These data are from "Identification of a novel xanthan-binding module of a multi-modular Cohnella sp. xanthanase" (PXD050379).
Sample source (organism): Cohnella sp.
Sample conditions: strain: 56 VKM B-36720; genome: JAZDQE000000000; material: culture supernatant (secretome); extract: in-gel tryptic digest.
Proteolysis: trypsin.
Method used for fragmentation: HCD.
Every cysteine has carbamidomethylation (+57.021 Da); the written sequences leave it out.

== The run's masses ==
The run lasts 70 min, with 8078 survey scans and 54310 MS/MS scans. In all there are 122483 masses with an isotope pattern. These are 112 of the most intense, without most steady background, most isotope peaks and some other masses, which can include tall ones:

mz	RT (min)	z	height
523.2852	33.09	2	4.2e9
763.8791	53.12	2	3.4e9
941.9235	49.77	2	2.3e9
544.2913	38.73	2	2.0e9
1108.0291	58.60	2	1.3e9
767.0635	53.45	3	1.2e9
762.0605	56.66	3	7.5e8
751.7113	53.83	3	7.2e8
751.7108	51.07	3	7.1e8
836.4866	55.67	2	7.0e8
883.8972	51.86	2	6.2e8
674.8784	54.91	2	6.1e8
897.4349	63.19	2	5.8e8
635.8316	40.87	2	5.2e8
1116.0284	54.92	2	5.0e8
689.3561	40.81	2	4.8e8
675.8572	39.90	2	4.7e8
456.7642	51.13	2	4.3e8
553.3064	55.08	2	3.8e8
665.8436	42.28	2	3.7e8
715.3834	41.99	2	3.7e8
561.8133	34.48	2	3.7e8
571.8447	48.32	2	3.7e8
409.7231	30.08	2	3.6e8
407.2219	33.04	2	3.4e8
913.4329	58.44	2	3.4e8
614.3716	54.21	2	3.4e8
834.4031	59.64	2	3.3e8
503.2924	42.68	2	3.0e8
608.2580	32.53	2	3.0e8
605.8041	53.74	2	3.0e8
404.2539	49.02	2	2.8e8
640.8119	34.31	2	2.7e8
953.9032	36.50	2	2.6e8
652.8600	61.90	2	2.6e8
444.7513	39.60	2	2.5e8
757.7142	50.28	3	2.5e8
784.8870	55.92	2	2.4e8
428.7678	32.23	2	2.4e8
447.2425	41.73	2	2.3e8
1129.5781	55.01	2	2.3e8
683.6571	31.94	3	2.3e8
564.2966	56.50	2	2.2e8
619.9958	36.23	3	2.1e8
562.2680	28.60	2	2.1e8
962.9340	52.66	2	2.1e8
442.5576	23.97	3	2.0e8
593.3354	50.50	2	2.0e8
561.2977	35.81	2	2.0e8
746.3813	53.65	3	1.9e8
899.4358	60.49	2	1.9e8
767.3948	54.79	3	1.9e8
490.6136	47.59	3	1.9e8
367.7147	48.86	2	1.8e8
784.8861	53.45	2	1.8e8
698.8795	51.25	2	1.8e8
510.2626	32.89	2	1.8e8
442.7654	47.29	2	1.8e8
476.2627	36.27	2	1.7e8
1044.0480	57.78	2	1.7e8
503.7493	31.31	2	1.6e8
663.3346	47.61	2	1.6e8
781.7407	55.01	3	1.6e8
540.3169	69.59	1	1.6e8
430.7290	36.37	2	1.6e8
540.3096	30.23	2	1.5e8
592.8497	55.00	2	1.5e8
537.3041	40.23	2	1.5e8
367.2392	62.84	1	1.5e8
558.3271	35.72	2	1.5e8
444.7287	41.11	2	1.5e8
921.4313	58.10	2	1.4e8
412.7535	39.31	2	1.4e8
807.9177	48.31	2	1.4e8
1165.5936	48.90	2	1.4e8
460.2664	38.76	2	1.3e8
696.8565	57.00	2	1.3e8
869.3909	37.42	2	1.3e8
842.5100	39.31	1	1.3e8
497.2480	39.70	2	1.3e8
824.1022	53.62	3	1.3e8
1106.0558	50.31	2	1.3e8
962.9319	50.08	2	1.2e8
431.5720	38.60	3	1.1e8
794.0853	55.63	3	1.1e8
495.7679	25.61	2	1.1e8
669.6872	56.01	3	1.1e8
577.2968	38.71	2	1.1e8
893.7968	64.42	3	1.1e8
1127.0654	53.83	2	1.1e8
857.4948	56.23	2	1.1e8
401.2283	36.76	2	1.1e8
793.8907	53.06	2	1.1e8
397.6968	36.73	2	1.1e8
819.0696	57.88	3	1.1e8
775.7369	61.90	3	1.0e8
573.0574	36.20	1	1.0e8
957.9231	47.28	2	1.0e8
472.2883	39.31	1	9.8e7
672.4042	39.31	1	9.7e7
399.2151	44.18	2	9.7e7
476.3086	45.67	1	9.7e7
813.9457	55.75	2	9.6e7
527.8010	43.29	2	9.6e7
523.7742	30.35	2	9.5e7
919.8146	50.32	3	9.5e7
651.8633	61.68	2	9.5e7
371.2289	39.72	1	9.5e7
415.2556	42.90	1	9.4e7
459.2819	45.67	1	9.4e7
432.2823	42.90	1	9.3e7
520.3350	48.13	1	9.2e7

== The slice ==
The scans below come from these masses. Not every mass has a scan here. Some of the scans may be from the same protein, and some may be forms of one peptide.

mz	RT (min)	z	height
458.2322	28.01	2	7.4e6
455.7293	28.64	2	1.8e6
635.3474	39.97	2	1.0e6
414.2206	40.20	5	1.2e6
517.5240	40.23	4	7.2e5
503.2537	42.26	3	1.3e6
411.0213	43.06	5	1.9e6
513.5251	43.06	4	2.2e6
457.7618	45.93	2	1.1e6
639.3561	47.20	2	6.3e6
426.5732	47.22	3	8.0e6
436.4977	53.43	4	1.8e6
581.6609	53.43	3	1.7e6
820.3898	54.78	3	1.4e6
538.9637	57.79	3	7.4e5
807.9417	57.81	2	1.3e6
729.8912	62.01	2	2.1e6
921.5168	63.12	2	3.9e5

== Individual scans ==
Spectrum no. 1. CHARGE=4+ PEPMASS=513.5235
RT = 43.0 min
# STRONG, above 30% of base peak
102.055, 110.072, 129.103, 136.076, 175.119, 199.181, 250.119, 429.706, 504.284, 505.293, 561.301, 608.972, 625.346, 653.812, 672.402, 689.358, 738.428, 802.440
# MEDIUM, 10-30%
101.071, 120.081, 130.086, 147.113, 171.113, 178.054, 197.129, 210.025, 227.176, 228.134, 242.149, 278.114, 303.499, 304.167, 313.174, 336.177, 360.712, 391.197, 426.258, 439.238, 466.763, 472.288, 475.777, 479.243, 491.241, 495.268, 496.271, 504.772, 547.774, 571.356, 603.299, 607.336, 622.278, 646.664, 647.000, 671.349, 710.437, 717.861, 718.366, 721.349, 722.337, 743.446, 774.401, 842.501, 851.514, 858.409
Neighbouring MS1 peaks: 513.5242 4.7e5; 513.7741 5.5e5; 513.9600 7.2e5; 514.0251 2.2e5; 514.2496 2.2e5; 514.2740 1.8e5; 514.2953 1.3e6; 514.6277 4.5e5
Interpretation: LLNYIKPDHVHVMMQGR (0.99)
Source protein: Fe-S cluster assembly ATPase SufC (sufC, A0ABT6TFQ2, Cohnella hashimotonis)
Peak annotations: immonium Q at 101.07; immonium H at 110.07; immonium Y at 136.08; y1 at 175.12; a2 at 199.18; b2 at 227.18; internal LNY at 391.20; y7^2 at 429.71; y8^2 at 479.24; y4 at 491.24; b4 at 504.28; y9^2 at 547.77; y15^3 at 608.97; y5 at 622.28; y16^3 at 646.66; y16^3 M+1 at 647.00; y11^2 at 653.81; y12^2 at 717.86; y12^2 M+1 at 718.37; y6 at 721.35; y13^2 at 774.40; y7 at 858.41
Looks chimeric with: RPGQVSLIQGELSR, 3+, precursor 513.96. Ions: y5 at 561.30; b6 at 625.35; y6 at 689.36; b7 at 738.43; y7 at 802.44; b8 at 851.51

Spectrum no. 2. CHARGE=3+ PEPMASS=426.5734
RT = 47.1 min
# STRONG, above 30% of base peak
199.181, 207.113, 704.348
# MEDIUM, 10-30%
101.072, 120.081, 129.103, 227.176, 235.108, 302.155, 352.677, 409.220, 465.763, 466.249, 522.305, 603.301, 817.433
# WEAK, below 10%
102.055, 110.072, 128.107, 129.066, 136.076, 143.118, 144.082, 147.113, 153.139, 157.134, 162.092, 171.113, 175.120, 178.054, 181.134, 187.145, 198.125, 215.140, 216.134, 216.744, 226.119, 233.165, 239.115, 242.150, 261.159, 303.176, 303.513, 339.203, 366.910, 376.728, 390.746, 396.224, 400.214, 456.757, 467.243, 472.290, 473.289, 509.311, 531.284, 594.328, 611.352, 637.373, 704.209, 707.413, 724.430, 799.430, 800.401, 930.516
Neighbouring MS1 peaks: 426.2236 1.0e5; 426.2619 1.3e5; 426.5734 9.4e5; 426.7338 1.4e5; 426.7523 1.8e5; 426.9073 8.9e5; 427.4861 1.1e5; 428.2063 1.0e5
Interpretation: SFLIITHYQR (0.99)
Source protein: Fe-S cluster assembly ATPase SufC (sufC, A0ABT6TFQ2, Cohnella hashimotonis)
Peak annotations: immonium Q at 101.07; immonium H at 110.07; immonium F at 120.08; immonium Y at 136.08; y1 at 175.12; internal IT-28 at 187.15; internal LI-28 at 199.18; a2 at 207.11; internal IT at 215.14; internal LI at 227.18; internal FL-28 at 233.17; b2 at 235.11; internal TH at 239.12; internal FL at 261.16; y4^2 at 302.16; y2 at 303.18; y5^2 at 352.68; y6-18^2 at 400.21; y6^2 at 409.22; y7-18^2 at 456.76; y7^2 at 465.76; y8^2 at 522.31; y4 at 603.30; y5 at 704.35; y6-18 at 799.43; y6-17 at 800.40; y6 at 817.43; y7 at 930.52

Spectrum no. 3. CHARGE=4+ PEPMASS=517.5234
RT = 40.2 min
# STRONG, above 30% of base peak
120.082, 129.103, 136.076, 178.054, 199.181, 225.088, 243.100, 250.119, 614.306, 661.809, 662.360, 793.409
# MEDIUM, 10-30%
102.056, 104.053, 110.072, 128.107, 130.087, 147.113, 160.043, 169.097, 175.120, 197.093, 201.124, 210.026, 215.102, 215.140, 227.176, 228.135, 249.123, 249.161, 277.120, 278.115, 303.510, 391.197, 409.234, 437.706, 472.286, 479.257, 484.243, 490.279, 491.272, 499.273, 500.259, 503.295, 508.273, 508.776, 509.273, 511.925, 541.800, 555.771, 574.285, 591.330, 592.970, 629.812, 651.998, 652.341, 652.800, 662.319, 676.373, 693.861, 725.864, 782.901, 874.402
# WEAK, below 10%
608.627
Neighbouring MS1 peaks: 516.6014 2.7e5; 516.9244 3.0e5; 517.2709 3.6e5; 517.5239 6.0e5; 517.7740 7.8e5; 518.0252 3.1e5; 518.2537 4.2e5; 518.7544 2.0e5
Interpretation: LLNYIKPDHVHVM(ox)MQGR (0.50); alternatively LLNYIKPDHVHVMM(ox)QGR (0.40)
Source protein: Fe-S cluster assembly ATPase SufC (sufC, A0ABT6TFQ2, Cohnella hashimotonis)
Peak annotations (best match): immonium M at 104.05; immonium H at 110.07; immonium Y at 136.08; y1 at 175.12; a2 at 199.18; b2 at 227.18; internal LNY at 391.20; y7^2 at 437.71; y12^3 at 484.24; y9^2 at 555.77; y15^3 at 614.31; y11-64^2 at 629.81; y16^3 at 652.00; y11-18^2 at 652.80; y11^2 at 661.81; y12-64^2 at 693.86; y12^2 at 725.86; y7 at 874.40

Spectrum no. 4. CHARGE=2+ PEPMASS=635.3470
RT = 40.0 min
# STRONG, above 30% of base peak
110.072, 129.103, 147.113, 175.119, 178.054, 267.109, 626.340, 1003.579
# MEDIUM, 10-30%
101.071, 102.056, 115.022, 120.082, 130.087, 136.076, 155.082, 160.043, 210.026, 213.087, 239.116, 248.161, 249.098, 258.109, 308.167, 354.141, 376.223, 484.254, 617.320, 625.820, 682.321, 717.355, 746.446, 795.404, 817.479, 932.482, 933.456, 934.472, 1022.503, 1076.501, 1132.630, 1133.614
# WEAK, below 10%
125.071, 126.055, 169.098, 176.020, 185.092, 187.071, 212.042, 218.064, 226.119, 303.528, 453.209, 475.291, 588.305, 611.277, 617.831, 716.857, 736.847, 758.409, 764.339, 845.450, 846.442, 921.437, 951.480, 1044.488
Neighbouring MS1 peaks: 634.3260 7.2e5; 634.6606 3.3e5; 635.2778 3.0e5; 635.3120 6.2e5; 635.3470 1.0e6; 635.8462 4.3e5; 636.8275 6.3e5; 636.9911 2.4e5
Interpretation: HESVASALVGATK (0.99)
Source protein: Aldo/keto reductase family protein (KB449_13680, A0ABT6THG2, Cohnella hashimotonis)
Peak annotations: immonium E at 102.06; immonium H at 110.07; y1-18 at 129.10; y1-17 at 130.09; y1 at 147.11; a2 at 239.12; y2 at 248.16; b2-18 at 249.10; b2 at 267.11; b3 at 354.14; y4 at 376.22; b4 at 453.21; y5 at 475.29; b6 at 611.28; p-18^2 at 626.34; b7 at 682.32; y8 at 746.45; b8 at 795.40; y9 at 817.48; b10 at 951.48; y11 at 1003.58; y12 at 1132.63

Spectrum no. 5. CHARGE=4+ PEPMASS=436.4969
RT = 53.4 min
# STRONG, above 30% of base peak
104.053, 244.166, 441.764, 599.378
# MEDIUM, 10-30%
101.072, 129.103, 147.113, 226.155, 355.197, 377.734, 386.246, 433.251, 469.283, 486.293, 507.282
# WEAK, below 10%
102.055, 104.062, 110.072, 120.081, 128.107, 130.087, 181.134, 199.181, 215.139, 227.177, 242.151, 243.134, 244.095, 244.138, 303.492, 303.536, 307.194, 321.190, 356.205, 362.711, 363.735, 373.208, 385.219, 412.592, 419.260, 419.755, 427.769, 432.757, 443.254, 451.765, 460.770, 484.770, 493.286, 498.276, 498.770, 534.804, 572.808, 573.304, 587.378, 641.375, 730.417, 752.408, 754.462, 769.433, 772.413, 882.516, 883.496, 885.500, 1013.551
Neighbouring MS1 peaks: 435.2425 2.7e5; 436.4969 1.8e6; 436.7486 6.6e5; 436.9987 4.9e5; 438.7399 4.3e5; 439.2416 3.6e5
Interpretation: KRNEILQMMLLEPK (0.99)
Source protein: Fe-S cluster assembly ATPase SufC (sufC, A0ABT6TFQ2, Cohnella hashimotonis)
Peak annotations: immonium Q at 101.07; immonium E at 102.06; immonium M at 104.05; y1-18 at 129.10; y1-17 at 130.09; y1 at 147.11; internal IL-28 at 199.18; internal EI-28 at 215.14; y2-18 at 226.16; internal IL at 227.18; internal LQ at 242.15; internal EI at 243.13; internal NE at 244.10; y2 at 244.17; b5^2 at 321.19; y3-18 at 355.20; y3 at 373.21; b6^2 at 377.73; b7-18^2 at 432.76; b7-17^2 at 433.25; b7^2 at 441.76; y4 at 486.29; b8-18^2 at 498.28; b8-17^2 at 498.77; b8^2 at 507.28; b9^2 at 572.81; y5 at 599.38; b5 at 641.38; y6 at 730.42; b6 at 754.46; b7 at 882.52; b8 at 1013.55

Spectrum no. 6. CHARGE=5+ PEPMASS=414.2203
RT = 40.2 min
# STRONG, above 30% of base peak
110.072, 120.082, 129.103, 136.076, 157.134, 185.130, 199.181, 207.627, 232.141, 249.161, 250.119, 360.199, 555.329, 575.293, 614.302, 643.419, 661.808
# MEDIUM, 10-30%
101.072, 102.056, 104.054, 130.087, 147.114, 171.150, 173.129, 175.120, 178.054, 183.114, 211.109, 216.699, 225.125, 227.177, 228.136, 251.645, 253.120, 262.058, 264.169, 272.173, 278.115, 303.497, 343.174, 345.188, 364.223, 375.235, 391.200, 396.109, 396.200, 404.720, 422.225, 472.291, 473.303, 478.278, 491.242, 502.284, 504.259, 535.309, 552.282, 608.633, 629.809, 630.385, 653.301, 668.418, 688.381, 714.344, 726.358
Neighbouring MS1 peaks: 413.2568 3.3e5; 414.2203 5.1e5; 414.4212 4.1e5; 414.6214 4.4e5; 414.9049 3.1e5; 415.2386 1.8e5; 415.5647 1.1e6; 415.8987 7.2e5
Against scan 1, the neutral mass is about 16.00 Da heavier. Shared peaks include that scan's b2, y1 and y4. Shifted by that mass, divided by the ion's charge: scan 1's y11^2 to 661.81, y15^3 to 614.30.
Interpretation: LLNYIKPDHVHVM(ox)MQGR (0.85); alternatively anything else (0.15)
Source protein: Fe-S cluster assembly ATPase SufC (sufC, A0ABT6TFQ2, Cohnella hashimotonis)
Peak annotations: immonium Q at 101.07; immonium M at 104.05; immonium H at 110.07; immonium Y at 136.08; y1 at 175.12; a2 at 199.18; b2 at 227.18; y2 at 232.14; y3-17 at 343.17; y3 at 360.20; b6-18^2 at 364.22; internal LNY at 391.20; y4 at 491.24; y15^3 at 614.30; y11-64^2 at 629.81; y11-17^2 at 653.30; y11^2 at 661.81

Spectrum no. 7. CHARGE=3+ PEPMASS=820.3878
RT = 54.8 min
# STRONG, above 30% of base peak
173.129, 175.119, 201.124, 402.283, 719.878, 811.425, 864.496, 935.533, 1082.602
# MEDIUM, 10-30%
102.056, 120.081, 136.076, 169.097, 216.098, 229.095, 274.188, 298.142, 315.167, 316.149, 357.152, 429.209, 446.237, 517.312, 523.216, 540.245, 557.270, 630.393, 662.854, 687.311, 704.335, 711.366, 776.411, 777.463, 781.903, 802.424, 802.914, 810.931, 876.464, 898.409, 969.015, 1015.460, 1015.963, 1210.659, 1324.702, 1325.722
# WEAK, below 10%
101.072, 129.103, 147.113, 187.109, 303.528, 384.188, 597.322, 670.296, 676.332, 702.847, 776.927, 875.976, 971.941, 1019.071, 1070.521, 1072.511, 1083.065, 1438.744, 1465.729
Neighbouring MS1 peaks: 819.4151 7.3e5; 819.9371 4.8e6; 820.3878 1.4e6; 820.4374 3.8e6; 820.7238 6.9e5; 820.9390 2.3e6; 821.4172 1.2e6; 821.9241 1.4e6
Interpretation: VSEISFGSWMTYGHTVGQDTGAK via the M+1 peak (0.90)
Source protein: Aldo/keto reductase family protein (KB449_13680, A0ABT6THG2, Cohnella hashimotonis)
Peak annotations: immonium Q at 101.07; immonium E at 102.06; immonium F at 120.08; y1-18 at 129.10; immonium Y at 136.08; y1 at 147.11; b2-18 at 169.10; b2 at 187.11; y2-17 at 201.12; b3-18 at 298.14; b3 at 316.15; y7 at 676.33; y17^2 at 898.41; y18^2 at 971.94; y19^2 at 1015.46; y19^2 M+1 at 1015.96; y11 at 1070.52

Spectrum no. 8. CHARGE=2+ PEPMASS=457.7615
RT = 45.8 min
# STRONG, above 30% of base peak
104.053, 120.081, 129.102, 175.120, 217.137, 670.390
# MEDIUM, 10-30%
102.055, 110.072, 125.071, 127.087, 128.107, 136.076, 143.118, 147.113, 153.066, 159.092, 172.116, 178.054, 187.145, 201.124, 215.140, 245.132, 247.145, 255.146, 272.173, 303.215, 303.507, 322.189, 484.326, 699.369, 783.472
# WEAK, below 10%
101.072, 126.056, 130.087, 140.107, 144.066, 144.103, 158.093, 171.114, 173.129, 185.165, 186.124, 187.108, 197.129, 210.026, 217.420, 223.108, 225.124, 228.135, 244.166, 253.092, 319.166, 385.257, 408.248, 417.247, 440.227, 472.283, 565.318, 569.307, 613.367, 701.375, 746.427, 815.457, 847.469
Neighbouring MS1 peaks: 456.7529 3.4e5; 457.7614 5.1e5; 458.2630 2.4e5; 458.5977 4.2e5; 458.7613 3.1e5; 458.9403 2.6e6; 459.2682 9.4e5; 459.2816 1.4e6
Interpretation: MLGEVLPR (0.99)
Source protein: Aldo/keto reductase family protein (KB449_13680, A0ABT6THG2, Cohnella hashimotonis)
Peak annotations: immonium E at 102.06; immonium M at 104.05; y1-17 at 158.09; y1 at 175.12; a2 at 217.14; b2 at 245.13; y2-17 at 255.15; y2 at 272.17; y3 at 385.26; y4 at 484.33; y5 at 613.37; y6 at 670.39; y7 at 783.47

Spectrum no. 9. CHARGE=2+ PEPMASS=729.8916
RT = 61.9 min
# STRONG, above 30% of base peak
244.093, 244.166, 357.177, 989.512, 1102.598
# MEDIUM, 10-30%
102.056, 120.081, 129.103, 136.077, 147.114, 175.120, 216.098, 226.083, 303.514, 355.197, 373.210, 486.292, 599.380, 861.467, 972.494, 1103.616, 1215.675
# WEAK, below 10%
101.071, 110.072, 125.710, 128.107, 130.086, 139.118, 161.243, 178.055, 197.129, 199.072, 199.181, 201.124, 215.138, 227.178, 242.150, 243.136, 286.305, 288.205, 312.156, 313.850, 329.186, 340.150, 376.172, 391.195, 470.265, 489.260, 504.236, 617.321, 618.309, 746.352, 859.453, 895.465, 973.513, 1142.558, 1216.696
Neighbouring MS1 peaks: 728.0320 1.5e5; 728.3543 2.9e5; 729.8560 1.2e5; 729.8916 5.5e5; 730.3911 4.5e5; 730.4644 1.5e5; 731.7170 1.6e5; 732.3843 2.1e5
Compared with scan 5, this peptide measures about 284.19 Da lighter. Shared peaks include that scan's y1, y2, y3, y4 and y5. Shifted by that mass: scan 5's b5 to 357.18 (b3 here), b6 to 470.27 (b4 here).
Interpretation: NEILQMMLLEPK (0.99)
Source protein: Fe-S cluster assembly ATPase SufC (sufC, A0ABT6TFQ2, Cohnella hashimotonis)
Peak annotations: immonium Q at 101.07; immonium E at 102.06; y1-18 at 129.10; y1-17 at 130.09; y1 at 147.11; internal IL-28 at 199.18; internal EI-28 at 215.14; a2 at 216.10; b2-18 at 226.08; internal IL at 227.18; internal LQ at 242.15; internal EI at 243.14; b2 at 244.09; y2 at 244.17; a3 at 329.19; b3-17 at 340.15; y3-18 at 355.20; b3 at 357.18; y3 at 373.21; internal MML at 376.17; b4 at 470.27; y4 at 486.29; internal MMLL at 489.26; internal LQMM at 504.24; y5 at 599.38; y7 at 861.47; y8-17 at 972.49; y8 at 989.51; y9 at 1102.60; y10 at 1215.68

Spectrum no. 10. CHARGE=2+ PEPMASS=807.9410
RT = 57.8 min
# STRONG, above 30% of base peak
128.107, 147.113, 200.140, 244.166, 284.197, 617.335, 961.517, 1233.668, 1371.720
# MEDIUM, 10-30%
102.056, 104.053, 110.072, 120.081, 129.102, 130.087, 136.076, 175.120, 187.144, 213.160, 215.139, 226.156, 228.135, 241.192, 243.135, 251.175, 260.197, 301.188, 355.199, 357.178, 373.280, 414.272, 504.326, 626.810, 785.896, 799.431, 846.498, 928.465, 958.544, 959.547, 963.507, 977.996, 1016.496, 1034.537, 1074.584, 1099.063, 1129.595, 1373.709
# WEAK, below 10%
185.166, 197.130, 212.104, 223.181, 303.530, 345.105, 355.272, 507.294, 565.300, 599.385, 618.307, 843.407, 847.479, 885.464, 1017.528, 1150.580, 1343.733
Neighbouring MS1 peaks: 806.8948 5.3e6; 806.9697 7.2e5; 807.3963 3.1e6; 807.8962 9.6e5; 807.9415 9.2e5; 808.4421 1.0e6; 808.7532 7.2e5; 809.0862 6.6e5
Relative to scan 5, this peptide measures about 128.09 Da lighter. Shared peaks include scan 5's y1, y2 and y5. Moved by the same mass: that scan's b8 to 885.46 (b7 here).
Interpretation: RNEILQMMLLEPK (0.90)
Source protein: Fe-S cluster assembly ATPase SufC (sufC, A0ABT6TFQ2, Cohnella hashimotonis)
Peak annotations: immonium E at 102.06; immonium M at 104.05; y1-18 at 129.10; y1-17 at 130.09; y1 at 147.11; y2-18 at 226.16; y2 at 244.17; y3-18 at 355.20; internal NEI at 357.18; b9^2 at 565.30; y5 at 599.39; p-17^2 at 799.43; b7 at 885.46; b8 at 1016.50; b9 at 1129.60; b11 at 1371.72

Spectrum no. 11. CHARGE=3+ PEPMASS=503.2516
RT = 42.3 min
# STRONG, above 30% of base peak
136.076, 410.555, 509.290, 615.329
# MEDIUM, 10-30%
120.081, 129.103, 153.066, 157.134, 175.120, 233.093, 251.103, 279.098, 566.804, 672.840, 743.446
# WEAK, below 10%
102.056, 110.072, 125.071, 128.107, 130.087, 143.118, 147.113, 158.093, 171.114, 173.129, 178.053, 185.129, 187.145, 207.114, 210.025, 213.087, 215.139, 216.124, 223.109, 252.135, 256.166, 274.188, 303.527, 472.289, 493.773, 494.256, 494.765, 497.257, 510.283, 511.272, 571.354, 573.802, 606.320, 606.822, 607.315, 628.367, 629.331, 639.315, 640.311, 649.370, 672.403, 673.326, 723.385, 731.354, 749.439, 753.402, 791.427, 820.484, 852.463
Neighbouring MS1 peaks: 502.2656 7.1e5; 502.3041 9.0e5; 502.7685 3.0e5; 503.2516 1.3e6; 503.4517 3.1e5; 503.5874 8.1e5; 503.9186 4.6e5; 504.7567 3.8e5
Interpretation: YDPDTRLEETLR (0.90)
Source protein: Aldo/keto reductase family protein (KB449_13680, A0ABT6THG2, Cohnella hashimotonis)
Peak annotations: immonium E at 102.06; immonium Y at 136.08; y1-17 at 158.09; y1 at 175.12; internal TL-28 at 187.15; internal DP at 213.09; internal TL at 215.14; a2 at 251.10; b2 at 279.10; y10^3 at 410.56; y8^2 at 509.29; y9^2 at 566.80; y10-18^2 at 606.32; y10-17^2 at 606.82; y10^2 at 615.33; y5-18 at 629.33; y11^2 at 672.84

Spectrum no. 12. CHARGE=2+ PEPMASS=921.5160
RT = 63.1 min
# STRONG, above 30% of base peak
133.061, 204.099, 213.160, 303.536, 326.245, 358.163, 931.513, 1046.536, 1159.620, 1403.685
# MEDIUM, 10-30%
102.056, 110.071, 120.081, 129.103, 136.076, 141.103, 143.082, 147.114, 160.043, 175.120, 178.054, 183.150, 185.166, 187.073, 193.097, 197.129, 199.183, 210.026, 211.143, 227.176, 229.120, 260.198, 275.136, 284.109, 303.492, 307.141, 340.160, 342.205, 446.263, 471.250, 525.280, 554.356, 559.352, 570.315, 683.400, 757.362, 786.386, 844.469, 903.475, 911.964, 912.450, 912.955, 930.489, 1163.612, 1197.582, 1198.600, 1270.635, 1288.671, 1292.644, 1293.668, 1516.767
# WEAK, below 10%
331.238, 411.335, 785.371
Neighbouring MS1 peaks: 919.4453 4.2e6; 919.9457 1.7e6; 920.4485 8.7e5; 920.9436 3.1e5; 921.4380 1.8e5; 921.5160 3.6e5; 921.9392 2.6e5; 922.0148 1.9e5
Interpretation: LVILDEIDSGLDIDALK (0.99)
Source protein: Fe-S cluster assembly ATPase SufC (sufC, A0ABT6TFQ2, Cohnella hashimotonis)
Peak annotations: immonium E at 102.06; y1-18 at 129.10; y1 at 147.11; a2 at 185.17; internal DA at 187.07; internal IL-28 at 199.18; b2 at 213.16; internal IL at 227.18; internal LD at 229.12; y2 at 260.20; b3 at 326.25; y3 at 331.24; internal ILD at 342.21; internal LDE at 358.16; y4 at 446.26; b5 at 554.36; y5 at 559.35; b6 at 683.40; y8 at 844.47; y9 at 931.51; y10 at 1046.54; y11 at 1159.62; y12-18 at 1270.64; y12 at 1288.67; y13 at 1403.69; y14 at 1516.77

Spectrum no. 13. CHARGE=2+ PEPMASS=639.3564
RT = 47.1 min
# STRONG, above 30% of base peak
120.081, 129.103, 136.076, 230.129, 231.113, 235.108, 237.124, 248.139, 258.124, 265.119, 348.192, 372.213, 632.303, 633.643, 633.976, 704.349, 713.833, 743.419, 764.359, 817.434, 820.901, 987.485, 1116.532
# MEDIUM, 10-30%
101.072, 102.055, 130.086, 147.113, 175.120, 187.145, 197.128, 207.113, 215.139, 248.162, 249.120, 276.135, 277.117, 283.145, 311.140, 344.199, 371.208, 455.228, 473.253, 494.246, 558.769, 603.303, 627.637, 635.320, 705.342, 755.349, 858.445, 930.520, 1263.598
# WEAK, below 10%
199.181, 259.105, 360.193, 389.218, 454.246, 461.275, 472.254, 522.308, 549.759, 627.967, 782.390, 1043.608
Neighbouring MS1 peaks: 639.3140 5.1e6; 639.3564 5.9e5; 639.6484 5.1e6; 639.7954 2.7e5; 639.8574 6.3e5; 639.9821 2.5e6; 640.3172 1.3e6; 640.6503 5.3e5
The same neutral mass as scan 2, in a different charge state and at about the same time. Shared peaks include scan 2's b2, y1, y4, y5, y6, y7 and y8^2.
Interpretation: SFLIITHYQR (0.99)
Source protein: Fe-S cluster assembly ATPase SufC (sufC, A0ABT6TFQ2, Cohnella hashimotonis)
Peak annotations: immonium Q at 101.07; immonium F at 120.08; immonium Y at 136.08; y1 at 175.12; a2 at 207.11; b2 at 235.11; b3 at 348.19; b4 at 461.28; y8^2 at 522.31; y4 at 603.30; y5 at 704.35; y6 at 817.43; y7 at 930.52; y8 at 1043.61

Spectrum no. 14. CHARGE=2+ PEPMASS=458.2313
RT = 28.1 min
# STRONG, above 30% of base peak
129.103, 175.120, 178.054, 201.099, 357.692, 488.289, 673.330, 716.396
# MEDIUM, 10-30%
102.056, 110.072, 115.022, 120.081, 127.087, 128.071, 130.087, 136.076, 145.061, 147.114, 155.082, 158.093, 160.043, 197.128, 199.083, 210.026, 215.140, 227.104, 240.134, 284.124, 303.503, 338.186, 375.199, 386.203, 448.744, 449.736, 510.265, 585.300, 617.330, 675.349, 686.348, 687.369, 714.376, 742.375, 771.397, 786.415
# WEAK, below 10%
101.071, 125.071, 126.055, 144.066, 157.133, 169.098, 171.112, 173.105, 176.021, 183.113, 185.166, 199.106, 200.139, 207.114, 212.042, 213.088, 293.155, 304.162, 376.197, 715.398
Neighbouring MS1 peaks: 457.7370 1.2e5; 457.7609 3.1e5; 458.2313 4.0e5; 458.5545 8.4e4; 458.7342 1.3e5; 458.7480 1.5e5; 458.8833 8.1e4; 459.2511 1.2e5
Interpretation: SGGPELAER (0.99)
Source protein: Fe-S cluster assembly ATPase SufC (sufC, A0ABT6TFQ2, Cohnella hashimotonis)
Peak annotations: immonium E at 102.06; b2 at 145.06; y1-17 at 158.09; y1 at 175.12; internal GPE at 284.12; y2 at 304.16; y6^2 at 357.69; y3 at 375.20; y7^2 at 386.20; y4 at 488.29; y5 at 617.33; y6 at 714.38; y7 at 771.40

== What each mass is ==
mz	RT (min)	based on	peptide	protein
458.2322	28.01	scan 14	SGGPELAER	sufC
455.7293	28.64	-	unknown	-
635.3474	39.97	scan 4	HESVASALVGATK	Aldo/keto reductase family protein (A0ABT6THG2)
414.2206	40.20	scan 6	LLNYIKPDHVHVM(ox)MQGR	sufC
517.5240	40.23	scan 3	LLNYIKPDHVHVM(ox)MQGR (site uncertain)	sufC
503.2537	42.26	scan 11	YDPDTRLEETLR	Aldo/keto reductase family protein (A0ABT6THG2)
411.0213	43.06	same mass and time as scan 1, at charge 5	LLNYIKPDHVHVMMQGR	sufC
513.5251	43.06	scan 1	LLNYIKPDHVHVMMQGR	sufC
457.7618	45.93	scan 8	MLGEVLPR	Aldo/keto reductase family protein (A0ABT6THG2)
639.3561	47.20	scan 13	SFLIITHYQR	sufC
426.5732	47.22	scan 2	SFLIITHYQR	sufC
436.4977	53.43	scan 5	KRNEILQMMLLEPK	sufC
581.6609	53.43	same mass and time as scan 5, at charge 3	KRNEILQMMLLEPK	sufC
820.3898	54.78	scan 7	VSEISFGSWMTYGHTVGQDTGAK via the M+1 peak	Aldo/keto reductase family protein (A0ABT6THG2)
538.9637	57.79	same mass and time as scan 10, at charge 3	RNEILQMMLLEPK	sufC
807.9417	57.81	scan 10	RNEILQMMLLEPK	sufC
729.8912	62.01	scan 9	NEILQMMLLEPK	sufC
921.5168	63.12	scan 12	LVILDEIDSGLDIDALK	sufC

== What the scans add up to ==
- Scans 1, 2, 3, 5, 6, 9, 10, 12, 13 and 14: 7 peptides of Fe-S cluster assembly ATPase SufC (sufC, A0ABT6TFQ2, Cohnella hashimotonis). These scans cover residues 153-183, 198-224 and 228-236 of its 259 residues.
- Scans 4, 7, 8 and 11: 4 peptides of Aldo/keto reductase family protein (KB449_13680, A0ABT6THG2, Cohnella hashimotonis). These scans cover residues 13-35, 62-69, 123-134 and 275-287 of its 315 residues.